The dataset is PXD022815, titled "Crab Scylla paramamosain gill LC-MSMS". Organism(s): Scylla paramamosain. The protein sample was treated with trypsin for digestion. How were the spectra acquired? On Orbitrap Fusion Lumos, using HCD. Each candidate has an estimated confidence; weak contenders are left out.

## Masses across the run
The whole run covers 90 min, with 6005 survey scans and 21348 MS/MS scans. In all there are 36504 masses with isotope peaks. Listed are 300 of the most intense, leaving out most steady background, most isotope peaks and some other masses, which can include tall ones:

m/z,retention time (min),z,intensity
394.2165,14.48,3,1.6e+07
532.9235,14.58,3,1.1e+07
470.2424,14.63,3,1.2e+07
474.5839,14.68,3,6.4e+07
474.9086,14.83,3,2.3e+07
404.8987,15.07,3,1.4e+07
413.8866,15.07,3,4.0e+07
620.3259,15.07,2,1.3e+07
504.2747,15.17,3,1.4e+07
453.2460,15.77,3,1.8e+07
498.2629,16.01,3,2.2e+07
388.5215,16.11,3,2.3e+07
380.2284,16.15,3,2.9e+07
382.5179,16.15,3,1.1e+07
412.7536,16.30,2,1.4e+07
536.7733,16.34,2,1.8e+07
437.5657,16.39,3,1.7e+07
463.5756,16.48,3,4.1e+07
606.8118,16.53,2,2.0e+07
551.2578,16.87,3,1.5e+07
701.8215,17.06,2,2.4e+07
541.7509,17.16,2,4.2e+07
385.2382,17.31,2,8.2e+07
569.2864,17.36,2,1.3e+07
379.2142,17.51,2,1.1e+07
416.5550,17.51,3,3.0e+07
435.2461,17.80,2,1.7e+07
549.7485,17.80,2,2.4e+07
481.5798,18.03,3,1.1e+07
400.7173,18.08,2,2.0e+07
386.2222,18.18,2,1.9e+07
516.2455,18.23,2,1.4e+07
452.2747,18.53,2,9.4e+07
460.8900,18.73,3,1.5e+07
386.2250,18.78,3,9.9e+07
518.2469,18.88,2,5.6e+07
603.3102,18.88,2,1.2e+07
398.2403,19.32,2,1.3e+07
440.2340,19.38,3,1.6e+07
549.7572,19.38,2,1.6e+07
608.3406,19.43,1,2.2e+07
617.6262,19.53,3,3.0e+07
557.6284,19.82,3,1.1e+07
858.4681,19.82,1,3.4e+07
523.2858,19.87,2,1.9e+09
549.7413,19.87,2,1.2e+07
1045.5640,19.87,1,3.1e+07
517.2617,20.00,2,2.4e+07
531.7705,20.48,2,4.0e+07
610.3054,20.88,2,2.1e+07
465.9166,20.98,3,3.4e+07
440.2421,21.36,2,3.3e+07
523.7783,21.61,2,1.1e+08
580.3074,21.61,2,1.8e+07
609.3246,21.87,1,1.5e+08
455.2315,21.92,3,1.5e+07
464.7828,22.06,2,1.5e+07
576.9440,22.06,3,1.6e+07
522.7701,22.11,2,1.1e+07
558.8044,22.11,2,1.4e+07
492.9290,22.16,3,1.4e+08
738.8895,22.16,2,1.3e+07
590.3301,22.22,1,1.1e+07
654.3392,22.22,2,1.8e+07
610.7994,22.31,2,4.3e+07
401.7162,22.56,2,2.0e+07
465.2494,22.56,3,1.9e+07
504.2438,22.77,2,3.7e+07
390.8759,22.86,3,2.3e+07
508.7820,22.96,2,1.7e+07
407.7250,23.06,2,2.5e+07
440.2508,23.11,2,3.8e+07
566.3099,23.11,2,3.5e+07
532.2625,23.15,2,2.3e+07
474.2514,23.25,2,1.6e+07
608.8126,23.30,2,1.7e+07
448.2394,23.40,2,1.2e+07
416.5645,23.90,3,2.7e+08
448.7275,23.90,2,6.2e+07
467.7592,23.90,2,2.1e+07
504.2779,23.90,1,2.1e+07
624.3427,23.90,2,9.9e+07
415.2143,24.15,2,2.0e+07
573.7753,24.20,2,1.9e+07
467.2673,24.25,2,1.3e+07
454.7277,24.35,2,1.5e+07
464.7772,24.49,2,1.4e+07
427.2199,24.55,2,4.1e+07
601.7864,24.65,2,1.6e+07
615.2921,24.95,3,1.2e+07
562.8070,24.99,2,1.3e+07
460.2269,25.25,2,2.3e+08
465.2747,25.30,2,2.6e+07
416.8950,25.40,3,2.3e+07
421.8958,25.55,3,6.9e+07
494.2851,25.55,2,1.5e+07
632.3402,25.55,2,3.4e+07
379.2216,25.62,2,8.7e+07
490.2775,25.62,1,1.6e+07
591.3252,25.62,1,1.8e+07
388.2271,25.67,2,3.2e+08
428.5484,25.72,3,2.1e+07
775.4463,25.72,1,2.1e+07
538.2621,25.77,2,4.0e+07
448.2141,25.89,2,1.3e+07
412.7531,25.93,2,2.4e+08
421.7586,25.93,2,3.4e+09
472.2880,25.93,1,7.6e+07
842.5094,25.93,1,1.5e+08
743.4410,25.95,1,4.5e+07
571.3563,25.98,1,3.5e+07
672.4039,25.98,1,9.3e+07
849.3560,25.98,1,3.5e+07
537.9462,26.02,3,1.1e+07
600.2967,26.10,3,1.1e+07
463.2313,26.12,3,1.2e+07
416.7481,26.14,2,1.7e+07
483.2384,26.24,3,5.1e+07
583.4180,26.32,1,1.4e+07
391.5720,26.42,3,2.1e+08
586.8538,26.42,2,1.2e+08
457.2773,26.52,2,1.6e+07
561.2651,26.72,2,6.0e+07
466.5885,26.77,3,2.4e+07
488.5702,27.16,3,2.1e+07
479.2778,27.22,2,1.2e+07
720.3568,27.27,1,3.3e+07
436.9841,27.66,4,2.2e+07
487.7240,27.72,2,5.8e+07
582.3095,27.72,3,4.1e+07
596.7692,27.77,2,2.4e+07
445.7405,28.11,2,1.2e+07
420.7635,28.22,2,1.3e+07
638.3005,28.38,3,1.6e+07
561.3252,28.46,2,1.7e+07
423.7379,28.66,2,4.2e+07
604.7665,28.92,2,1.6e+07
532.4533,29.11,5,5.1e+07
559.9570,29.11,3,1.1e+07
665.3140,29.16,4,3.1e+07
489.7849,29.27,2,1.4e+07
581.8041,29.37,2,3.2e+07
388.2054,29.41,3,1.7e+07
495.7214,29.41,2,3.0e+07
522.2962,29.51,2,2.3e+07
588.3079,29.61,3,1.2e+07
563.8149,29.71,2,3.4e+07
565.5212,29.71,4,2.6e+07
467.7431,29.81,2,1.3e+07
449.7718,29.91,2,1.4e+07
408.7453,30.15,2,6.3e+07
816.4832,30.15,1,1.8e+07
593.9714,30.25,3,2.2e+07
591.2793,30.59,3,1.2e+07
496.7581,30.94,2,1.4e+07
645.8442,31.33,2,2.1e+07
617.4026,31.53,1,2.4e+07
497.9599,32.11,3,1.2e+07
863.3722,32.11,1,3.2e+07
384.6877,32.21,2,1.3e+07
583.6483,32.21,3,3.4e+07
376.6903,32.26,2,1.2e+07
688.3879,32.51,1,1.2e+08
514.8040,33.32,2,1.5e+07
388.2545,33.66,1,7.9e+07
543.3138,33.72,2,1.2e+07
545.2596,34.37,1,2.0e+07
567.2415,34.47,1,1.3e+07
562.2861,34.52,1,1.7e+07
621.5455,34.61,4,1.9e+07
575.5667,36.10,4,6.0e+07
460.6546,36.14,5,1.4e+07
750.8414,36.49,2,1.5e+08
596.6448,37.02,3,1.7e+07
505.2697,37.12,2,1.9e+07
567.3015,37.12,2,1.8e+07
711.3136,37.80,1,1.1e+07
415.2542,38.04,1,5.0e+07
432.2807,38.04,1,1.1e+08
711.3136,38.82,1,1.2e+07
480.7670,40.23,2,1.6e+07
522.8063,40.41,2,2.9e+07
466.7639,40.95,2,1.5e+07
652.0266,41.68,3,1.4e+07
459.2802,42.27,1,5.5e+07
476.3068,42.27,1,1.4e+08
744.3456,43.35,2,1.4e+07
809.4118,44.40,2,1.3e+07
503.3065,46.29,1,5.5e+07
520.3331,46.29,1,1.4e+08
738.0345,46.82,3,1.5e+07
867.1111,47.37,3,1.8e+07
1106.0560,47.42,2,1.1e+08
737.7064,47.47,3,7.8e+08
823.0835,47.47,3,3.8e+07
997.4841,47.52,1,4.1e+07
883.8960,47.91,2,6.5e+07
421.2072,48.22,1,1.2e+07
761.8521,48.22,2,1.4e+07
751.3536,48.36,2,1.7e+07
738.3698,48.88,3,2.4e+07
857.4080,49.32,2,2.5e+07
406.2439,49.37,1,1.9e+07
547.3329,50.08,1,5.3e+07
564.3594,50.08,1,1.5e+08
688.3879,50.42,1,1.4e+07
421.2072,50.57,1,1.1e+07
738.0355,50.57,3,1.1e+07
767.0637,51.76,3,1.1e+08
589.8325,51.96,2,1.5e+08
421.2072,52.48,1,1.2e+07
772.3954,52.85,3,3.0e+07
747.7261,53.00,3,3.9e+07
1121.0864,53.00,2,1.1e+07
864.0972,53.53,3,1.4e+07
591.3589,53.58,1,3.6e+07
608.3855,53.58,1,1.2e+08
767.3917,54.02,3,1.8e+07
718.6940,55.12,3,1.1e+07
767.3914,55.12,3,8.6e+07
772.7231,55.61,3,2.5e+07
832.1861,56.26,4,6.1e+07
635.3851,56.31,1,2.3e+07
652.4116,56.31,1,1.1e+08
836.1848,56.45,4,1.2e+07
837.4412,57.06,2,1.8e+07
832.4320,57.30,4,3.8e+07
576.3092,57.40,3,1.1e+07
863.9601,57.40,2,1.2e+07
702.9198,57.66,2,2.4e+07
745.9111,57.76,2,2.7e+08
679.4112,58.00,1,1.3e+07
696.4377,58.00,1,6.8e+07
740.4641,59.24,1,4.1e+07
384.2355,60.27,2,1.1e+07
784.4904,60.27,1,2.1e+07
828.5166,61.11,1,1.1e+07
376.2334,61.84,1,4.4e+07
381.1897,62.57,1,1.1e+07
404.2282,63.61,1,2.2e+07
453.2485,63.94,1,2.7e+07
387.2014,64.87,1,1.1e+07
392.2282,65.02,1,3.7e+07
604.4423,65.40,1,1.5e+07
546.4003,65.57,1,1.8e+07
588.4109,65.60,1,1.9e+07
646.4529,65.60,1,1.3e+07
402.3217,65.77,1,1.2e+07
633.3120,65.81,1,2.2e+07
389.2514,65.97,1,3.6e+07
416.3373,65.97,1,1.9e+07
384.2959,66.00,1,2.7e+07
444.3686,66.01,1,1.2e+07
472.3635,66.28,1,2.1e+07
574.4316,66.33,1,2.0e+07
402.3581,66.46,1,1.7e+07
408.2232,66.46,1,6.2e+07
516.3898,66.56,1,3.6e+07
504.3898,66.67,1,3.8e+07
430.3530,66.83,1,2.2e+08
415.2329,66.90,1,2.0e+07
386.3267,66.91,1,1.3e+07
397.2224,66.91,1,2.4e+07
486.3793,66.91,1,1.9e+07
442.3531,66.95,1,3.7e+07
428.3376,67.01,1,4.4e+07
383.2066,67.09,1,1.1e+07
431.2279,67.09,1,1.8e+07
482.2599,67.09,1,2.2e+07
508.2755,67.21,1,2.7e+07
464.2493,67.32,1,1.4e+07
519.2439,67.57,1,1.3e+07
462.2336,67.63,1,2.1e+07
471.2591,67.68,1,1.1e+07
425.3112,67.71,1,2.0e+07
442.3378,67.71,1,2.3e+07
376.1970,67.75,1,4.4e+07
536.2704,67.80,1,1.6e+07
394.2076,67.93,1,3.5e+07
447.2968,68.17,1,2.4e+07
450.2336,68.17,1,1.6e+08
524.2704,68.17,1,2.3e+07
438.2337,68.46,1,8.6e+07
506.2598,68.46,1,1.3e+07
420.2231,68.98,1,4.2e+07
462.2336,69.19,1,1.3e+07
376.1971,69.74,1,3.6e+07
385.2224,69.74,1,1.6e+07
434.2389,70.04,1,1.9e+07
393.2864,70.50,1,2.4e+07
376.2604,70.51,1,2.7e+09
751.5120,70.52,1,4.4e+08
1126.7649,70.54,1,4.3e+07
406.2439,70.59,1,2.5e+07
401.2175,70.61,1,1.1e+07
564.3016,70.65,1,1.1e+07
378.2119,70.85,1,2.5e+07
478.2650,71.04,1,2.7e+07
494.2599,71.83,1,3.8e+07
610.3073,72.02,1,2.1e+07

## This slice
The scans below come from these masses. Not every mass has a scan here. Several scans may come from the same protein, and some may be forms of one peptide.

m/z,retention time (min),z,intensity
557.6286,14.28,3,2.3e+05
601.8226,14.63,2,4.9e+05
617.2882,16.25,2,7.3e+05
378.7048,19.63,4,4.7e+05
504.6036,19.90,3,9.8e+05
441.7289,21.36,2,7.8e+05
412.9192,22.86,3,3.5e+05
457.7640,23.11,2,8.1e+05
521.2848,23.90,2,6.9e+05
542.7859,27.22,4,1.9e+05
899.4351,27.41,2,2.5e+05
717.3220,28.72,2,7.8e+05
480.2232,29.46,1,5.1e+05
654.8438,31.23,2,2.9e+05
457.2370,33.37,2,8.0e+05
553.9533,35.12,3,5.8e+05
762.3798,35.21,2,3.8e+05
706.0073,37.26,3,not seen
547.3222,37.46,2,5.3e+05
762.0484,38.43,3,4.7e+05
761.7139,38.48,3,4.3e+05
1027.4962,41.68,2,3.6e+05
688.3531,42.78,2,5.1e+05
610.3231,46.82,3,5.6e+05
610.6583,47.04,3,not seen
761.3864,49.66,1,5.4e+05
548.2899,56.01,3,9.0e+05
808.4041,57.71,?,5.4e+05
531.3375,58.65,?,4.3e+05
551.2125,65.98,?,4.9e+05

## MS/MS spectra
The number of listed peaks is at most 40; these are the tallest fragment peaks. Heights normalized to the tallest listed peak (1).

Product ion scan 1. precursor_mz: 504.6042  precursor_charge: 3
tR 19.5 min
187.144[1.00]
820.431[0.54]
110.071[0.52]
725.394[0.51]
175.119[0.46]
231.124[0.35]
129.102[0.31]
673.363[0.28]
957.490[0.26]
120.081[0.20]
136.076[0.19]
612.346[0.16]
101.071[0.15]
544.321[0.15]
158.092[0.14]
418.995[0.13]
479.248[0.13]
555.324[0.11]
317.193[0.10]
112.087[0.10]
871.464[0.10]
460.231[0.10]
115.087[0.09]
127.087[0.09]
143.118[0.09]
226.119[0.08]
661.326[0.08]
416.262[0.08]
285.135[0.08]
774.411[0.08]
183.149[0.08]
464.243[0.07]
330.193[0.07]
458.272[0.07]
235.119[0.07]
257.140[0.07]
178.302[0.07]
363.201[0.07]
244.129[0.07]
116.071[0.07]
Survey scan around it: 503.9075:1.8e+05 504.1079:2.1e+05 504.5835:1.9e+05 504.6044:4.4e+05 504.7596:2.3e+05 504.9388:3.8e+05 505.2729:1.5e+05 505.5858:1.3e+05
Interpretation: TLPDKHFEQVAAR, probability 99%
Annotation: y1 +R at 175.119; y3 +AA at 317.193; y4 +V at 416.262; y5 +Q at 544.321; y6 +E at 673.363; y7 +F at 820.431; y8 +H at 957.490; y8++ at 479.248; y1-NH3 at 158.092; a2 at 187.144; int. DK at 244.129; int. HF-CO at 257.140; int. HF at 285.135; Q immonium at 101.071; H immonium at 110.071; R-NH3 immonium at 112.087; F immonium at 120.081

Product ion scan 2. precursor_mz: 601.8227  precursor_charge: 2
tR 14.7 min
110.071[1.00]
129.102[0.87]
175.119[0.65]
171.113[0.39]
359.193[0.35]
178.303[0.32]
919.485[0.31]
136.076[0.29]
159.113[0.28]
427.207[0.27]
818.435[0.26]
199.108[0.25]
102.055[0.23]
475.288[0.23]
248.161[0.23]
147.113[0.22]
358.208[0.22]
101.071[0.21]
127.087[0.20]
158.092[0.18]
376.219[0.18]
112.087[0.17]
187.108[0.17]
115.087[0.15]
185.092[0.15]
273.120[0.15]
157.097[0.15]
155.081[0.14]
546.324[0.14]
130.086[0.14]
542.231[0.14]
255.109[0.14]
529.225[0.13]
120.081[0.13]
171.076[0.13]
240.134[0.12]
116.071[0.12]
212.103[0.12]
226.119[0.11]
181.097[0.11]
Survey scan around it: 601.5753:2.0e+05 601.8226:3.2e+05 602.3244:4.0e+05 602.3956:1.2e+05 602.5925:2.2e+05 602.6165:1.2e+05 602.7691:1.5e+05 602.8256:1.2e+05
Interpretation: VSPTGNTAVQTK, probability 99%
Annotation: y1 +K at 147.113; y2 +T at 248.161; y3 +Q at 376.219; y4 +V at 475.288; y5 +A at 546.324; y8 +GNT at 818.435; y9 +T at 919.485; b2 +VS at 187.108; y1-H2O at 129.102; y1-NH3 at 130.086; y3-H2O at 358.208; y3-NH3 at 359.193; a2 at 159.113; int. TGN-H2O at 255.109; int. TGN at 273.120; Q immonium at 101.071

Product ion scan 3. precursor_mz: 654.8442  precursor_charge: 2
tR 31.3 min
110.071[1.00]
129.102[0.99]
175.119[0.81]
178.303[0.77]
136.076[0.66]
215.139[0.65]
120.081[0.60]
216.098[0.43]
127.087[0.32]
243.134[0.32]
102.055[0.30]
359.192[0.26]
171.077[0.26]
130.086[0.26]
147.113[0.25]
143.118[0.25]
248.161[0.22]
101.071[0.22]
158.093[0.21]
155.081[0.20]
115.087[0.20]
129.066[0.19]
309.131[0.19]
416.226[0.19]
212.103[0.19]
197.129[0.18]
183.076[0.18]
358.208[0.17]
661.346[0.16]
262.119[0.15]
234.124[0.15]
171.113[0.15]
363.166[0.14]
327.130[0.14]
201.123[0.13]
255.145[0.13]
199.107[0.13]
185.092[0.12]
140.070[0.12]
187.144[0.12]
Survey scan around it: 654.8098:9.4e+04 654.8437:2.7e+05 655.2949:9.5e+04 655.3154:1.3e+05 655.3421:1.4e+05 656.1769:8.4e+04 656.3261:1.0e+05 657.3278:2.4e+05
Interpretation: LETNFNTLQTK, probability 55%
Annotation: y1 +K at 147.113; y2 +T at 248.161; b2 +LE at 243.134; y1-H2O at 129.102; y1-NH3 at 130.086; y3-H2O at 358.208; y3-NH3 at 359.192; a2 at 215.139; int. TNF at 363.166; Q immonium at 101.071; E immonium at 102.055; F immonium at 120.081

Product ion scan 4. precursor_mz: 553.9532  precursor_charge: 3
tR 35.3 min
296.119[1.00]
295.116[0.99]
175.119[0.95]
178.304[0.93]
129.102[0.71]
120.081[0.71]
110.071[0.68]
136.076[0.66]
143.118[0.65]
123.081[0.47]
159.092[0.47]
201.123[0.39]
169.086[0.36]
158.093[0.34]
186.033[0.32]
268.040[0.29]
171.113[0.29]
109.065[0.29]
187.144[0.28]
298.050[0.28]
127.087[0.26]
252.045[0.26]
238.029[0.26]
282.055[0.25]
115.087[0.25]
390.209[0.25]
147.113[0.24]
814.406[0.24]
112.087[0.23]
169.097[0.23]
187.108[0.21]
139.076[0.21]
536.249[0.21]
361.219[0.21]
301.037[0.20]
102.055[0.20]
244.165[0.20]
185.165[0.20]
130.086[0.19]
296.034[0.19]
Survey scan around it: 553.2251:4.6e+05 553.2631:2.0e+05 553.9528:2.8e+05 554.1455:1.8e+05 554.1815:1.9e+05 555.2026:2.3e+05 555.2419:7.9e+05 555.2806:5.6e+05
Interpretation: ITWIRDNEELTGGR, probability 60%
Annotation: y1 +R at 175.119; y4 +TGG at 390.209; y1-NH3 at 158.093; a2 at 187.144; E immonium at 102.055; R-NH3 immonium at 112.087; W immonium at 159.092

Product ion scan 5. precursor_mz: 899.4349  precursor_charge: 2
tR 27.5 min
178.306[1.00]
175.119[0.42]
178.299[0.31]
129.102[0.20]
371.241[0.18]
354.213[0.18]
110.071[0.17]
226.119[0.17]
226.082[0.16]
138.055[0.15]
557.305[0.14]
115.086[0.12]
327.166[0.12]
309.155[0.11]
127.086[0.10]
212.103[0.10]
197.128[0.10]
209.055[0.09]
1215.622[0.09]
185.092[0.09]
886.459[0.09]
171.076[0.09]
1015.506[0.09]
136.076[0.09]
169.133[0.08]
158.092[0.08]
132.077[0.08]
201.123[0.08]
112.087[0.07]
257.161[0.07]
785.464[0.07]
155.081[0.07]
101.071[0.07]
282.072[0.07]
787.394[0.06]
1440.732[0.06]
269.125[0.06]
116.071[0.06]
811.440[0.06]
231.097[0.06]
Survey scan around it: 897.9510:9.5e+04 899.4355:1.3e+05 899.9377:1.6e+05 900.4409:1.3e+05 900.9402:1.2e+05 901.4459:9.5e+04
Interpretation: NQDPQTVEVTEGEPVR, probability 99%
Annotation: y1 +R at 175.119; y3 +PV at 371.241; y5 +GE at 557.305; y7 +TE at 787.394; y8 +V at 886.459; y9 +E at 1015.506; y11 +TV at 1215.622; y13 +PQ at 1440.732; y1-NH3 at 158.092; y2-NH3 at 257.161; y3-NH3 at 354.213; b2-NH3 at 226.082; int. PQT-H2O at 309.155; int. PQT at 327.166; Q immonium at 101.071; R-NH3 immonium at 112.087

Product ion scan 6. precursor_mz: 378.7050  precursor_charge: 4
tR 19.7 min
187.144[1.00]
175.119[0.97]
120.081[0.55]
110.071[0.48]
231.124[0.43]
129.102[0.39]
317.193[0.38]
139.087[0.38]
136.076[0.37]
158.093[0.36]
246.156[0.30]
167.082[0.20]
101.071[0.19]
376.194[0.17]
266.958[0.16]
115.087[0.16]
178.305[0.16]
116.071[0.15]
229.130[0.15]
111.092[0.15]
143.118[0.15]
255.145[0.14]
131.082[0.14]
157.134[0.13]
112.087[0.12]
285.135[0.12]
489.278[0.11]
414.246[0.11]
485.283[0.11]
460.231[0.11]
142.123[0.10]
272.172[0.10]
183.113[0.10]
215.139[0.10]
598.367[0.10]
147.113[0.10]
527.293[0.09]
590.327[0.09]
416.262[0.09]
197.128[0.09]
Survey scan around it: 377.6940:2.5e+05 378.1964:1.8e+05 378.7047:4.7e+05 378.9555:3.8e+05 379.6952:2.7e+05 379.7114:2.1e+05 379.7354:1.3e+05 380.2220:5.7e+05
Same neutral mass as scan 1, at another charge and at about the same time. Shared peaks include that scan's y1, y3 and y4.
Interpretation: TLPDKHFEQVAAR, probability 90%
Annotation: y1 +R at 175.119; y2 +A at 246.156; y3 +A at 317.193; y4 +V at 416.262; b2 +TL at 215.139; y1-NH3 at 158.093; y2-NH3 at 229.130; y5-NH3 at 527.293; b2-H2O at 197.128; a2 at 187.144; int. HF at 285.135; Q immonium at 101.071; H immonium at 110.071; R-NH3 immonium at 112.087; F immonium at 120.081

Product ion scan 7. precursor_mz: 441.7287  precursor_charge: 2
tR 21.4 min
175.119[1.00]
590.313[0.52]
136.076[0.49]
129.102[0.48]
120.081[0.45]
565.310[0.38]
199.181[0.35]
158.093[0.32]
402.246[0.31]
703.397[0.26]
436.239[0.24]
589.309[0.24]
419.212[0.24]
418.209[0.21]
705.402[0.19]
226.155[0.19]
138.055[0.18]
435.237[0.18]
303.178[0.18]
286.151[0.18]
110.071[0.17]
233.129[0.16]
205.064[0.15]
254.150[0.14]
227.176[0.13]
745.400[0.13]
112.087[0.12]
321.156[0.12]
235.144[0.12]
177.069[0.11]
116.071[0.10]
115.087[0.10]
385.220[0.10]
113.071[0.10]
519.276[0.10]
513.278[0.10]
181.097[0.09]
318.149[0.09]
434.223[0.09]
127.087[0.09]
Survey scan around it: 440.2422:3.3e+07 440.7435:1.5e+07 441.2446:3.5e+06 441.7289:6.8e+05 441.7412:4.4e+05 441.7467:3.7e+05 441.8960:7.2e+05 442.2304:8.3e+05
Interpretation: M[Oxidation]GLYVGAR, probability 99%
Annotation: y1 +R at 175.119; y3 +GA at 303.178; y4 +V at 402.246; y5 +Y at 565.310; b2 +M[Oxidation]G at 205.064; b3 +L at 318.149; y1-NH3 at 158.093; y3-NH3 at 286.151; y4-NH3 at 385.220; b3-CH4SO at 254.150; a2 at 177.069; R-NH3 immonium at 112.087; Y immonium at 136.076

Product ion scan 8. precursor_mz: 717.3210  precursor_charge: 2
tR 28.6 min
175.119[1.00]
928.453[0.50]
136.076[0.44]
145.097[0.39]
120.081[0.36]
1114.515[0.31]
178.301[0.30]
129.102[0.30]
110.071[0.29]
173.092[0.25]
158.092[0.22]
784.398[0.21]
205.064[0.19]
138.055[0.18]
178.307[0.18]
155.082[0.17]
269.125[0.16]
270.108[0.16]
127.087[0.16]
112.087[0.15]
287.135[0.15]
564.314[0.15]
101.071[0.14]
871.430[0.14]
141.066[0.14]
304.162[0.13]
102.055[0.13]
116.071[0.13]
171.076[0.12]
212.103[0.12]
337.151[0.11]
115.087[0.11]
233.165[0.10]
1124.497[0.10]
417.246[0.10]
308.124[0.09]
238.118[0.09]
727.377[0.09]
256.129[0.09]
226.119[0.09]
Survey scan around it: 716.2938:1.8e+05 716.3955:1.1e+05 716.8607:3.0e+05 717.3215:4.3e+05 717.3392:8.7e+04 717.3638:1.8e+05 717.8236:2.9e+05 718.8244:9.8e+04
Interpretation: TAM[Oxidation]GEGSGYFIER, probability 99%
Annotation: y1 +R at 175.119; y2 +E at 304.162; y3 +I at 417.246; y4 +F at 564.314; y5 +Y at 727.377; y6 +G at 784.398; y7 +S at 871.430; y8 +G at 928.453; y10 +GE at 1114.515; b2 +TA at 173.092; y1-NH3 at 158.092; y2-NH3 at 287.135; b2-H2O at 155.082; b3-CH4SO at 256.129; a2 at 145.097; int. M[Oxidation]G at 205.064; int. SGY at 308.124; E immonium at 102.055; R-NH3 immonium at 112.087; F immonium at 120.081; Y immonium at 136.076

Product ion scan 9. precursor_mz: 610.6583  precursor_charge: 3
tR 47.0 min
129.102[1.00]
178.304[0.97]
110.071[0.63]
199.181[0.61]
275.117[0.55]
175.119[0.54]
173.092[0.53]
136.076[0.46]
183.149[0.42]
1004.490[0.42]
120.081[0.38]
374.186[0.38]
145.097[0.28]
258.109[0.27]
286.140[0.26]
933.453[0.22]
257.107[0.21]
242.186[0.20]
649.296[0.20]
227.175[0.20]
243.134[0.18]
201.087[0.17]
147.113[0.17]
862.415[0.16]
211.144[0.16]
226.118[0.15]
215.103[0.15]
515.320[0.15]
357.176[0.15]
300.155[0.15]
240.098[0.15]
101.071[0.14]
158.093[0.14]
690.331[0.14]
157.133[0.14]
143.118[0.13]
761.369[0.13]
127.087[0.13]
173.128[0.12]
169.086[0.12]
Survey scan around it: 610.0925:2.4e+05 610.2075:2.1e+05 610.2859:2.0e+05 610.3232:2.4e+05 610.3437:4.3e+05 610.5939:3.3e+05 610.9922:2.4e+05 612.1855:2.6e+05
Interpretation: IIEAVDAIAATAYSHQR with an M+1 precursor, probability 90%
Annotation: y1 +R at 175.119; y5 at 690.331; y6 +A at 761.369; y7 +T at 862.415; y8 +A at 933.453; y9 +A at 1004.490; b2 +II at 227.175; y1-NH3 at 158.093; a2 at 199.181; int. AVD at 286.140; int. EAV at 300.155; int. AVDA at 357.176; Q immonium at 101.071; H immonium at 110.071; Y immonium at 136.076

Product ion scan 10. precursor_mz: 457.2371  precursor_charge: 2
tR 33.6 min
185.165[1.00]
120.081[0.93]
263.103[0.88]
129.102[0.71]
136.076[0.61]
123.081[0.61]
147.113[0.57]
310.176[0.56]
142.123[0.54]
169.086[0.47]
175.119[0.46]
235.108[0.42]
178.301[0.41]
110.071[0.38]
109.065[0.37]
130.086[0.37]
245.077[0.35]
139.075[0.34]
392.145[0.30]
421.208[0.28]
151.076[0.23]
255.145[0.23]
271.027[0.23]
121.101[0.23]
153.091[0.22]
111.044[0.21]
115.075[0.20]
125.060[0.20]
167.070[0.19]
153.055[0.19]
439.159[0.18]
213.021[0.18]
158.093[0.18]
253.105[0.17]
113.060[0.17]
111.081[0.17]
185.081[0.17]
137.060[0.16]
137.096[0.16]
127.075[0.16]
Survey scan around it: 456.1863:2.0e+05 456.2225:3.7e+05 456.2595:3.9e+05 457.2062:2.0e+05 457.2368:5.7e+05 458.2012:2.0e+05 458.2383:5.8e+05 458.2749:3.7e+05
Interpretation: LVFDEYK, probability 80%
Annotation: y1 +K at 147.113; y2 +Y at 310.176; y1-H2O at 129.102; y1-NH3 at 130.086; y3-H2O at 421.208; a2 at 185.165; int. FDE at 392.145; F immonium at 120.081; Y immonium at 136.076

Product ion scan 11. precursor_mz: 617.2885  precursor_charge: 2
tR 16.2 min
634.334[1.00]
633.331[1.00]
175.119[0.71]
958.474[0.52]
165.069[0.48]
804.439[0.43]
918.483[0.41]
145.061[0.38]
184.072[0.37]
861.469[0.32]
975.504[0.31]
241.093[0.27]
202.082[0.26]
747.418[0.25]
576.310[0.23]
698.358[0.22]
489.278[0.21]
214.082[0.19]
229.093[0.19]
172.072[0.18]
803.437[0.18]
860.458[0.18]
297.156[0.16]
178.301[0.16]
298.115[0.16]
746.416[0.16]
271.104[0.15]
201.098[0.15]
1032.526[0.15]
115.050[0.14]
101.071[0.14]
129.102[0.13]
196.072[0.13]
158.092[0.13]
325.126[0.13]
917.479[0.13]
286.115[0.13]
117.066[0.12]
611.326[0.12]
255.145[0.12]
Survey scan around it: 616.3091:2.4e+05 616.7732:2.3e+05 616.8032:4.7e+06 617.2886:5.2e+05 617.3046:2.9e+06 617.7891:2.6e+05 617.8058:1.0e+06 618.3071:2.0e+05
Interpretation: M[Oxidation]QPYSGPNAPR, probability 90%
Annotation: y1 +R at 175.119; y6 at 611.326; y7 +S at 698.358; y9 +PY at 958.474; y1-NH3 at 158.092; y2-NH3 at 255.145; Q immonium at 101.071

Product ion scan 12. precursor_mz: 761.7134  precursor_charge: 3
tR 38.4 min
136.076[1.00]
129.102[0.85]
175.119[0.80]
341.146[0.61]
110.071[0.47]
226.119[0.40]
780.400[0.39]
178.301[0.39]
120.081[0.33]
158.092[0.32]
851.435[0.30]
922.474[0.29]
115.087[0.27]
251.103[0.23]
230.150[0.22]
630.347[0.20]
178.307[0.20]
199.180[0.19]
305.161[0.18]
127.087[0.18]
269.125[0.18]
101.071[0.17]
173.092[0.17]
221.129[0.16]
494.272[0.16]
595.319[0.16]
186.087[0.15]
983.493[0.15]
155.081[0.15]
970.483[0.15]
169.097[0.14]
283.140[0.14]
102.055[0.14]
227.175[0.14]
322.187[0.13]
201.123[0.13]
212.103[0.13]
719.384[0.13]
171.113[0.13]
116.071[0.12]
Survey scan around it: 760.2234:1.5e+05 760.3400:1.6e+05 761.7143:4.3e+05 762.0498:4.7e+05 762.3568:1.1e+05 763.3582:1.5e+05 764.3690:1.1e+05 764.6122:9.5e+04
Interpretation: TKITDAPQDYEVAAGQTATFR, probability 99%
Annotation: y1 +R at 175.119; y2 +F at 322.187; y4 +AT at 494.272; y5 +T at 595.319; y7 +GQ at 780.400; y8 +A at 851.435; y9 +A at 922.474; b2 +TK at 230.150; b6 at 630.347; b9 +PQD at 970.483; y1-NH3 at 158.092; y2-NH3 at 305.161; int. TA-H2O at 155.081; int. AP at 169.097; int. VA at 171.113; int. TA at 173.092; int. GQ at 186.087; int. PQ at 226.119; int. PQD at 341.146; Q immonium at 101.071; E immonium at 102.055; F immonium at 120.081; Y immonium at 136.076

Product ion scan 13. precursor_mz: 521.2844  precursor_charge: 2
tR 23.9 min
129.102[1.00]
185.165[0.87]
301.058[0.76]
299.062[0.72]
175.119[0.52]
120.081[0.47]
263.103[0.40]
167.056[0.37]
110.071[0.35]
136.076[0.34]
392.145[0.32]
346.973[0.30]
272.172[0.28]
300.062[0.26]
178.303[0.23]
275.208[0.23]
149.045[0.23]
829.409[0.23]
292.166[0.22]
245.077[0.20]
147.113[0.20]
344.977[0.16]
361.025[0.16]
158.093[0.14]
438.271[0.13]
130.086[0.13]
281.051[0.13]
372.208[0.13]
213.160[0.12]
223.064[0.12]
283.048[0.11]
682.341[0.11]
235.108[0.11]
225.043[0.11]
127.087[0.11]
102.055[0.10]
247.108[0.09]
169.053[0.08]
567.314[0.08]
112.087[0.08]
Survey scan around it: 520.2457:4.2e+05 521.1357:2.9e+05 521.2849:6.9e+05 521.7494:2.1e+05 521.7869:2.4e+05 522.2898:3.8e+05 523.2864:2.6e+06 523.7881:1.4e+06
Interpretation: LVFDEYKK, probability 99%
Annotation: y1 +K at 147.113; y2 +K at 275.208; y3 +Y at 438.271; y4 +E at 567.314; y5 +D at 682.341; y6 +F at 829.409; b2 +LV at 213.160; y1-H2O at 129.102; y1-NH3 at 130.086; a2 at 185.165; int. FDE at 392.145; E immonium at 102.055; F immonium at 120.081; Y immonium at 136.076

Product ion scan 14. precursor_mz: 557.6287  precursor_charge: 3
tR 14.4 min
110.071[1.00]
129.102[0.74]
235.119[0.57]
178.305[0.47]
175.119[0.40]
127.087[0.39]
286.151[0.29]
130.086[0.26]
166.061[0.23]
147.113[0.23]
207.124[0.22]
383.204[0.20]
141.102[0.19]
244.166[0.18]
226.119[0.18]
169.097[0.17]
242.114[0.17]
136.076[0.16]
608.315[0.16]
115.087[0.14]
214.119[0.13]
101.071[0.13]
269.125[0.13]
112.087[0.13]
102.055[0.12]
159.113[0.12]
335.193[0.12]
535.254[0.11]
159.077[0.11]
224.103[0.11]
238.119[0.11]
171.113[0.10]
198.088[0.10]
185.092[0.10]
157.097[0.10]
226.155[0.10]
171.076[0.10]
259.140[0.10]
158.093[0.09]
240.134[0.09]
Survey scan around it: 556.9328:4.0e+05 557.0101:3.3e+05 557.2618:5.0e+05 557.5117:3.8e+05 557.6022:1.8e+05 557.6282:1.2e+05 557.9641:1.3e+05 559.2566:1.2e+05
Interpretation: VSPTGNTAVQTKNEPK, probability 60%
Annotation: y1 +K at 147.113; y2 +P at 244.166; y1-H2O at 129.102; y1-NH3 at 130.086; y2-H2O at 226.155; b2-H2O at 169.097; a2 at 159.113; Q immonium at 101.071; E immonium at 102.055

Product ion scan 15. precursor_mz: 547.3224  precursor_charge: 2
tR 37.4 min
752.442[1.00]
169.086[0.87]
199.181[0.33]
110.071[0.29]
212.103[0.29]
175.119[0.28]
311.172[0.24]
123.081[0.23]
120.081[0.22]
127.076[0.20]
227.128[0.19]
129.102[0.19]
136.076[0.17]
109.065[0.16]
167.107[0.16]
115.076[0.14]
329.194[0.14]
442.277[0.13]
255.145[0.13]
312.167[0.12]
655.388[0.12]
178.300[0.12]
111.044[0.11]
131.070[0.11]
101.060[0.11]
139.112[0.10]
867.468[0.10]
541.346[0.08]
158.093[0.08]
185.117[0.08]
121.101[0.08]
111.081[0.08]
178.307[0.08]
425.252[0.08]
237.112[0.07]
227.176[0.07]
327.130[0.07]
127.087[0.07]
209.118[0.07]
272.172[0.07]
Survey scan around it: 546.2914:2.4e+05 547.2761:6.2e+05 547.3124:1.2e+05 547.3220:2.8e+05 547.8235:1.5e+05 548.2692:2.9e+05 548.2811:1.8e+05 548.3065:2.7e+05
Interpretation: ILDPNVIGPR, probability 99%
Annotation: y1 +R at 175.119; y2 +P at 272.172; y3 +G at 329.194; y4 +I at 442.277; y5 +V at 541.346; y6 +N at 655.388; y7 +P at 752.442; y8 +D at 867.468; b2 +IL at 227.176; y1-NH3 at 158.093; y2-NH3 at 255.145; y3-NH3 at 312.167; y4-NH3 at 425.252; a2 at 199.181; int. PNV at 311.172; int. DPN at 327.130

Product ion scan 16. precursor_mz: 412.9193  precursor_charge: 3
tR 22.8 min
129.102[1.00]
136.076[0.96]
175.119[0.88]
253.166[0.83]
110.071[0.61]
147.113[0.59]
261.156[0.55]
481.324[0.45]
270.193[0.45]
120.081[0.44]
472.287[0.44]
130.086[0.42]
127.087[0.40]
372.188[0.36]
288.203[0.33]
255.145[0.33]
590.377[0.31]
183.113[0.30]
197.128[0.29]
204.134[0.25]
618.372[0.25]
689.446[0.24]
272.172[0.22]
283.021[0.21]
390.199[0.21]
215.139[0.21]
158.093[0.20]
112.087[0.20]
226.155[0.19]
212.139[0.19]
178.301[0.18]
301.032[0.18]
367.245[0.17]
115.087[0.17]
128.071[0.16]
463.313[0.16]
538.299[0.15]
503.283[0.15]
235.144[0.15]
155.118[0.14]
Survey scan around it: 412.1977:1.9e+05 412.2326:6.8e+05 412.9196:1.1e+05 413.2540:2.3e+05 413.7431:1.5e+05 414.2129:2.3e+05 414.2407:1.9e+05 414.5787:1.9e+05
Interpretation: none found

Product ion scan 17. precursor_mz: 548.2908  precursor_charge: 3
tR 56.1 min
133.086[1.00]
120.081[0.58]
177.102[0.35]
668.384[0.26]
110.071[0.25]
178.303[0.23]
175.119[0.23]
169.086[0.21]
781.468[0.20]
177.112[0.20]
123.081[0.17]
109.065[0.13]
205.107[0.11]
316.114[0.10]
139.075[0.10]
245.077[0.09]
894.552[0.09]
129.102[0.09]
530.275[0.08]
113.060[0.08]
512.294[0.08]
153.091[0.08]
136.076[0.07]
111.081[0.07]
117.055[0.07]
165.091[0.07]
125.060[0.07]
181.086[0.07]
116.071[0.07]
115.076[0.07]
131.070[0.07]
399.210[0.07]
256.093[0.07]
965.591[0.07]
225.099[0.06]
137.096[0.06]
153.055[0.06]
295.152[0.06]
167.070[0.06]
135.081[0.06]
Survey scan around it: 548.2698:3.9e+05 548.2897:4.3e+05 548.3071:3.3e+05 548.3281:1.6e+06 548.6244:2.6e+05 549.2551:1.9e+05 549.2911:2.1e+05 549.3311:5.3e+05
Interpretation: GFGTDEAAIIGVLSHR, probability 90%
Annotation: y1 +R at 175.119; y3 +SH at 399.210; y4 +L at 512.294; y6 +GV at 668.384; y7 +I at 781.468; y8 +I at 894.552; y9 +A at 965.591; y2-NH3 at 295.152; a2 at 177.102; int. DEA at 316.114; H immonium at 110.071; F immonium at 120.081

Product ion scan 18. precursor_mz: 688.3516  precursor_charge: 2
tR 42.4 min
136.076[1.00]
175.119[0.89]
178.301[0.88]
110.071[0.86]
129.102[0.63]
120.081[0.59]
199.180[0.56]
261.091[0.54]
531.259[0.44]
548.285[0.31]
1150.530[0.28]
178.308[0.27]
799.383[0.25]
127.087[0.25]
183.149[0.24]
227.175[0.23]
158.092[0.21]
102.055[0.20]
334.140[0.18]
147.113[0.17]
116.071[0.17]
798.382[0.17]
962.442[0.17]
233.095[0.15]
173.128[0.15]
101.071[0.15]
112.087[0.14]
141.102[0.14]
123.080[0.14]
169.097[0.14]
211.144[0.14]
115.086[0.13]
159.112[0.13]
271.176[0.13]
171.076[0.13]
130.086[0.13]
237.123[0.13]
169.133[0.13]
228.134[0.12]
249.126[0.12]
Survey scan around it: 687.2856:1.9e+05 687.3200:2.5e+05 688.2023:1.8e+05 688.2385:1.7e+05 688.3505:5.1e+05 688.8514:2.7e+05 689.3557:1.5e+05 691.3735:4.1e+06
Interpretation: ILSTYSYP[Oxidation]M[Oxidation]LR, probability 35%
Annotation: y1 +R at 175.119; y4 +P[Oxidation]M[Oxidation]L at 548.285; y6 +SY at 798.382; b2 +IL at 227.175; y1-NH3 at 158.092; y2-NH3 at 271.176; y4-NH3 at 531.259; a2 at 199.180; R-NH3 immonium at 112.087; Y immonium at 136.076

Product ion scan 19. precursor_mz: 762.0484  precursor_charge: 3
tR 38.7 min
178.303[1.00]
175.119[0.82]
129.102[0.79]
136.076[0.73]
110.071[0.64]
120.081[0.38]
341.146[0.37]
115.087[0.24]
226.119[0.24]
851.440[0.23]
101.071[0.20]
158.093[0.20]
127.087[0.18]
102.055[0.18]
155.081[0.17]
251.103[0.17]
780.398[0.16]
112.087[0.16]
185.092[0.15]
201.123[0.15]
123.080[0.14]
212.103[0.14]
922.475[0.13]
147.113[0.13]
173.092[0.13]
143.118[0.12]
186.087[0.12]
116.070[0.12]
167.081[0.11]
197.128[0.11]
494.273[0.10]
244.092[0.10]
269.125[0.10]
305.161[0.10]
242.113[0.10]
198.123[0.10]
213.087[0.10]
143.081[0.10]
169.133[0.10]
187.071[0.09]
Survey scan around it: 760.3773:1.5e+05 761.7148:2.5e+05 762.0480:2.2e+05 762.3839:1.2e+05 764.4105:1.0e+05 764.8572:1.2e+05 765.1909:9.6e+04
Interpretation: TKITDAPQDYEVAAGQTATFR with an M+1 precursor, probability 90%
Annotation: y1 +R at 175.119; y4 +ATF at 494.273; y7 +GQT at 780.398; y8 +A at 851.440; y9 +A at 922.475; y1-NH3 at 158.093; y2-NH3 at 305.161; int. PQD at 341.146; Q immonium at 101.071; E immonium at 102.055; R-NH3 immonium at 112.087; F immonium at 120.081; Y immonium at 136.076

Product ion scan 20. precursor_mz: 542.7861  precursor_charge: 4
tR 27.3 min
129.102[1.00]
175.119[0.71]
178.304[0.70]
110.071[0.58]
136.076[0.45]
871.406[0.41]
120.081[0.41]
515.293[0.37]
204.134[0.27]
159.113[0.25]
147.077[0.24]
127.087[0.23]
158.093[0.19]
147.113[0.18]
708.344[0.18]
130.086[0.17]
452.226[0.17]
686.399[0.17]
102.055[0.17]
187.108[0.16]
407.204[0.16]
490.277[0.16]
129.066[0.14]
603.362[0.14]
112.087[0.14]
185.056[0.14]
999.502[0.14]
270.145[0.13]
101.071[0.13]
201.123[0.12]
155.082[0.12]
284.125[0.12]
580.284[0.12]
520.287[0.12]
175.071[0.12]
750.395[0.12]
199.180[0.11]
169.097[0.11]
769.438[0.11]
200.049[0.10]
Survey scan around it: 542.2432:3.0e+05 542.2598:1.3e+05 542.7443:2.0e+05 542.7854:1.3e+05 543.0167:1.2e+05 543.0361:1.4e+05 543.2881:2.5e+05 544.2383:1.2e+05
Interpretation: SSDQRQQILLKYQQGYGR, probability 90%
Annotation: y1 +R at 175.119; y4 +GYG at 452.226; y5 +Q at 580.284; y6 +Q at 708.344; y7 +Y at 871.406; y8 +K at 999.502; b2 +SS at 175.071; y1-NH3 at 158.093; a2 at 147.077; Q immonium at 101.071; R-NH3 immonium at 112.087; Y immonium at 136.076

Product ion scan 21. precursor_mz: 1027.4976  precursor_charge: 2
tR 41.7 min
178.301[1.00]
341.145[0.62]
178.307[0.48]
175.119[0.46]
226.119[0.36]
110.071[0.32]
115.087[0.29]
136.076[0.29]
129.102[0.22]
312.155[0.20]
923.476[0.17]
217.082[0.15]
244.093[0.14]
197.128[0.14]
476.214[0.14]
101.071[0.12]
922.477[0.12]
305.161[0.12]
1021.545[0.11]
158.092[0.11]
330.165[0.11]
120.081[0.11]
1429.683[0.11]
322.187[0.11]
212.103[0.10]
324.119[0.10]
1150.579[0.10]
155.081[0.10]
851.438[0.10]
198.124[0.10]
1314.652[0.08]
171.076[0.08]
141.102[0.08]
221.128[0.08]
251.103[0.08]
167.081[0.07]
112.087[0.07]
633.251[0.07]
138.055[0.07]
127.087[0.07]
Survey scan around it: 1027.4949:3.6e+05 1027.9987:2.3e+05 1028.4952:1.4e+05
Relative to scan 12, this peptide measures about 229.14 Da lighter. The peaks in common include that scan's y1, y2, y8 and y9.
Interpretation: ITDAPQDYEVAAGQTATFR, probability 90%
Annotation: y1 +R at 175.119; y2 +F at 322.187; y8 at 851.438; y9 +A at 922.477; y10 +V at 1021.545; y11 +E at 1150.579; b3 +ITD at 330.165; y1-NH3 at 158.092; y2-NH3 at 305.161; b2-H2O at 197.128; b3-H2O at 312.155; int. PQD at 341.145; int. PQDYE at 633.251; Q immonium at 101.071; R-NH3 immonium at 112.087; F immonium at 120.081; Y immonium at 136.076

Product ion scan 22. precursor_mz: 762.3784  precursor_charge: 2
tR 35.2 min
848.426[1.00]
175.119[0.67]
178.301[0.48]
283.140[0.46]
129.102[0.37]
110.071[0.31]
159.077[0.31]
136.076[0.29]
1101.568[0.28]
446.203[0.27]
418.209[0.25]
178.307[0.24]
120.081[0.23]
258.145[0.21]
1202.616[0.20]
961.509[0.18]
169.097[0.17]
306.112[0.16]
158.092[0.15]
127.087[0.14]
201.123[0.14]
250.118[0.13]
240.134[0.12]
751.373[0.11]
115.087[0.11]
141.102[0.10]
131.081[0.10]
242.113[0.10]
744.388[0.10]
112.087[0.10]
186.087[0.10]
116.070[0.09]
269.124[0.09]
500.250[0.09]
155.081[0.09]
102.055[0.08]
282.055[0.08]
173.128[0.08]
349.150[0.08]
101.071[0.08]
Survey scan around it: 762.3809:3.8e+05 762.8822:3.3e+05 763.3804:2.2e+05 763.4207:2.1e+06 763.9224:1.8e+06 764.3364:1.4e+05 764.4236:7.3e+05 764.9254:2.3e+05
Interpretation: TGVTGM[Oxidation]LPANYVER, probability 90%
Annotation: y1 +R at 175.119; y6 at 751.373; y7 +P at 848.426; y8 +L at 961.509; b2 +TG at 159.077; b3 +V at 258.145; y1-NH3 at 158.092; y10-CH4SO at 1101.568; y11-CH4SO at 1202.616; b3-H2O at 240.134; a2 at 131.081; int. PAN at 283.140; int. TGM[Oxidation] at 306.112; int. ANY at 349.150; int. PANY at 446.203; E immonium at 102.055; R-NH3 immonium at 112.087; Y immonium at 136.076

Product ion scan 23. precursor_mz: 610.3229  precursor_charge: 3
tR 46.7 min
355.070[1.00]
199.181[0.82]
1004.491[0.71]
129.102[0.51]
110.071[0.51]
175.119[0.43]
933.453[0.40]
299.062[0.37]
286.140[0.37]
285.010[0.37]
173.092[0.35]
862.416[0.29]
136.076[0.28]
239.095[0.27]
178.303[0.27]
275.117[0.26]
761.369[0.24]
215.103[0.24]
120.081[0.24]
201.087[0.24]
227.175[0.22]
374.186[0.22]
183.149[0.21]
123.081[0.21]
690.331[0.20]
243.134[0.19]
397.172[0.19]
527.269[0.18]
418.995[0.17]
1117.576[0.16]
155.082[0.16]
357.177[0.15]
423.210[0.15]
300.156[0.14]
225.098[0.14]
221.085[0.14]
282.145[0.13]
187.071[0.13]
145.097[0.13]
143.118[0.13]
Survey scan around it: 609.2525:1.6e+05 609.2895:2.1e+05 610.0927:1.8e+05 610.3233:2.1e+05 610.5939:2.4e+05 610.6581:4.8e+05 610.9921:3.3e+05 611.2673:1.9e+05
Interpretation: IIEAVDAIAATAYSHQR, probability 99%
Annotation: y1 +R at 175.119; y4 +SHQ at 527.269; y5 +Y at 690.331; y6 +A at 761.369; y7 +T at 862.416; y8 +A at 933.453; y9 +A at 1004.491; y10 +I at 1117.576; b2 +II at 227.175; y3-NH3 at 423.210; a2 at 199.181; int. EAV-H2O at 282.145; int. AVD at 286.140; int. EAV at 300.156; int. AVDA at 357.177; H immonium at 110.071; Y immonium at 136.076

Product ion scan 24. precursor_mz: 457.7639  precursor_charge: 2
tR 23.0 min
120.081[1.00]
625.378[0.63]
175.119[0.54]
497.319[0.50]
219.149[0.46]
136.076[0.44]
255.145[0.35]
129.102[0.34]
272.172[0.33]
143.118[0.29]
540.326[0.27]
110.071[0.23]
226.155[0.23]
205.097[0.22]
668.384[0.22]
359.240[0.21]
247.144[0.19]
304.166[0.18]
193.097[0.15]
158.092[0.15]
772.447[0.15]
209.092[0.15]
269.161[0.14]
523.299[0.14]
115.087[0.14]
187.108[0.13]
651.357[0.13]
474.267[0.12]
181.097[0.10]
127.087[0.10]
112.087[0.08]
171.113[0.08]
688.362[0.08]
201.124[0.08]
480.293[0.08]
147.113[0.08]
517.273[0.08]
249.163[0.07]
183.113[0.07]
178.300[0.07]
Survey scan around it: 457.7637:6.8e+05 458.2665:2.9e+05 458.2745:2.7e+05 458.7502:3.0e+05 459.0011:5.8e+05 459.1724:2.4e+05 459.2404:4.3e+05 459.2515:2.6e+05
Interpretation: [Carbamyl]-VFGAPKPR, probability 75%
Annotation: y1 +R at 175.119; y2 +P at 272.172; y4 +PK at 497.319; y4++ at 249.163; y6 +GA at 625.378; y7 +F at 772.447; y1-NH3 at 158.092; y2-NH3 at 255.145; y4-NH3 at 480.293; a1 at 115.087; int. FG at 205.097; int. PK at 226.155; R-NH3 immonium at 112.087; F immonium at 120.081

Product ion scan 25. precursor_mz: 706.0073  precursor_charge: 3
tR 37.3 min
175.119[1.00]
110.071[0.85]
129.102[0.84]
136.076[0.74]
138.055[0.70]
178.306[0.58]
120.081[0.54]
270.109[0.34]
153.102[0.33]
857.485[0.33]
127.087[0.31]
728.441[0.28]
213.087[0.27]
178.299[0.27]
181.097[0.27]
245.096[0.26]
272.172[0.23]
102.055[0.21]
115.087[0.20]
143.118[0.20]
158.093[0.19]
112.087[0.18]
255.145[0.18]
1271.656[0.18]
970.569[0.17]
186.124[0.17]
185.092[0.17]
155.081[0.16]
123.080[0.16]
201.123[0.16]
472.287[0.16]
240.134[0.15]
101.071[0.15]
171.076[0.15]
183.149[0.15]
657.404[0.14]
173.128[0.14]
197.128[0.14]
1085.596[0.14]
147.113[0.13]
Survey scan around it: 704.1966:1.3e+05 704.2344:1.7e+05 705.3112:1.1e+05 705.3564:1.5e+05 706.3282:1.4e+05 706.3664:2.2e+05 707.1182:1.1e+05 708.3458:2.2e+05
Interpretation: AM[Oxidation]PM[Oxidation]PDGLADDIEAGKVTPR, probability 90%
Annotation: y1 +R at 175.119; y2 +P at 272.172; y4 +VT at 472.287; y6 +GK at 657.404; y7 +A at 728.441; y8 +E at 857.485; y9 +I at 970.569; y10 +D at 1085.596; y12 +AD at 1271.656; y1-NH3 at 158.093; y2-NH3 at 255.145; b2-CH4SO at 155.081; int. PDG at 270.109; E immonium at 102.055; R-NH3 immonium at 112.087

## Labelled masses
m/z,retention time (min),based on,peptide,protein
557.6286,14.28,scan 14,VSPTGNTAVQTKNEPK (uncertain),"Neuroglian (A0AAW0UF96), if the peptide is right"
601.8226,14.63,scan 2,VSPTGNTAVQTK,Neuroglian (A0AAW0UF96)
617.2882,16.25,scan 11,M[Oxidation]QPYSGPNAPR,F-actin cross-linking protein (A0AAW0TJS5)
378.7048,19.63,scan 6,TLPDKHFEQVAAR,ATP-dependent 6-phosphofructokinase (A0AAW0UUZ1)
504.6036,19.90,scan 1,TLPDKHFEQVAAR,ATP-dependent 6-phosphofructokinase (A0AAW0UUZ1)
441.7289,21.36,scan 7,M[Oxidation]GLYVGAR,ATP-dependent 6-phosphofructokinase (A0AAW0UUZ1)
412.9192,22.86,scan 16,no label,-
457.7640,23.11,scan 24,[Carbamyl]-VFGAPKPR (uncertain),"Neuroglian (A0AAW0UF96), if the peptide is right"
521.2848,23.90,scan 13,LVFDEYKK,Annexin (A0AAW0T7Q6)
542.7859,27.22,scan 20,SSDQRQQILLKYQQGYGR,Annexin (A0AAW0T7Q6)
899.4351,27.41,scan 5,NQDPQTVEVTEGEPVR,Neuroglian (A0AAW0UF96)
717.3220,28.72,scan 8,TAM[Oxidation]GEGSGYFIER,Neuroglian (A0AAW0UF96)
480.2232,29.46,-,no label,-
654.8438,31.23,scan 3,LETNFNTLQTK (uncertain),"F-actin cross-linking protein (A0AAW0TJS5), if the peptide is right"
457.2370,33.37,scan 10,LVFDEYK (uncertain),"Annexin (A0AAW0T7Q6), if the peptide is right"
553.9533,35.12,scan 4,ITWIRDNEELTGGR (uncertain),"Neuroglian (A0AAW0UF96), if the peptide is right"
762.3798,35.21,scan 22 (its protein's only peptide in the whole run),TGVTGM[Oxidation]LPANYVER,SH3 domain-containing protein (A0AAW0TZA7) (rests on one peptide)
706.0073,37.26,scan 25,AM[Oxidation]PM[Oxidation]PDGLADDIEAGKVTPR,Elongation factor 2 (I6VB26)
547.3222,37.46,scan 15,ILDPNVIGPR,a variant or close relative of ATP synthase subunit beta (A0AAW0TPS3)
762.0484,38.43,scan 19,TKITDAPQDYEVAAGQTATFR with an M+1 precursor,Neuroglian (A0AAW0UF96)
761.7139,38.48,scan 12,TKITDAPQDYEVAAGQTATFR,Neuroglian (A0AAW0UF96)
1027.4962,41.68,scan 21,ITDAPQDYEVAAGQTATFR,Neuroglian (A0AAW0UF96)
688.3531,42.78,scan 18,ILSTYSYP[Oxidation]M[Oxidation]LR (only a guess),"Annexin (A0AAW0T7Q6), if the peptide is right"
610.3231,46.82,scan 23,IIEAVDAIAATAYSHQR,ATP-dependent 6-phosphofructokinase (A0AAW0UUZ1)
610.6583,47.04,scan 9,IIEAVDAIAATAYSHQR with an M+1 precursor,ATP-dependent 6-phosphofructokinase (A0AAW0UUZ1)
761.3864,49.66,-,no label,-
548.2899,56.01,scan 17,GFGTDEAAIIGVLSHR,Annexin (A0AAW0T7Q6)
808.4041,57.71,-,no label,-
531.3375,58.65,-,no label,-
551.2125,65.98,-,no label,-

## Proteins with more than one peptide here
- Scans 1, 6, 7, 9 and 23: 3 peptides of ATP-dependent 6-phosphofructokinase (O3P69_000522, A0AAW0UUZ1). These scans cover residues 228-235, 373-389 and 679-691 of its 982 residues.
- Scans 2, 5, 8, 12, 19 and 21: 5 peptides of Neuroglian (O3P69_003698, A0AAW0UF96). These scans cover residues 158-173, 252-263, 541-561 and 1021-1033 of its 1147 residues. Scans 4, 14 and 24 may belong here too.
- Scans 13, 17 and 20: 3 peptides of Annexin (O3P69_015822, A0AAW0T7Q6). These scans cover residues 258-291 and 448-455 of its 558 residues. Scans 10 and 18 may belong here too.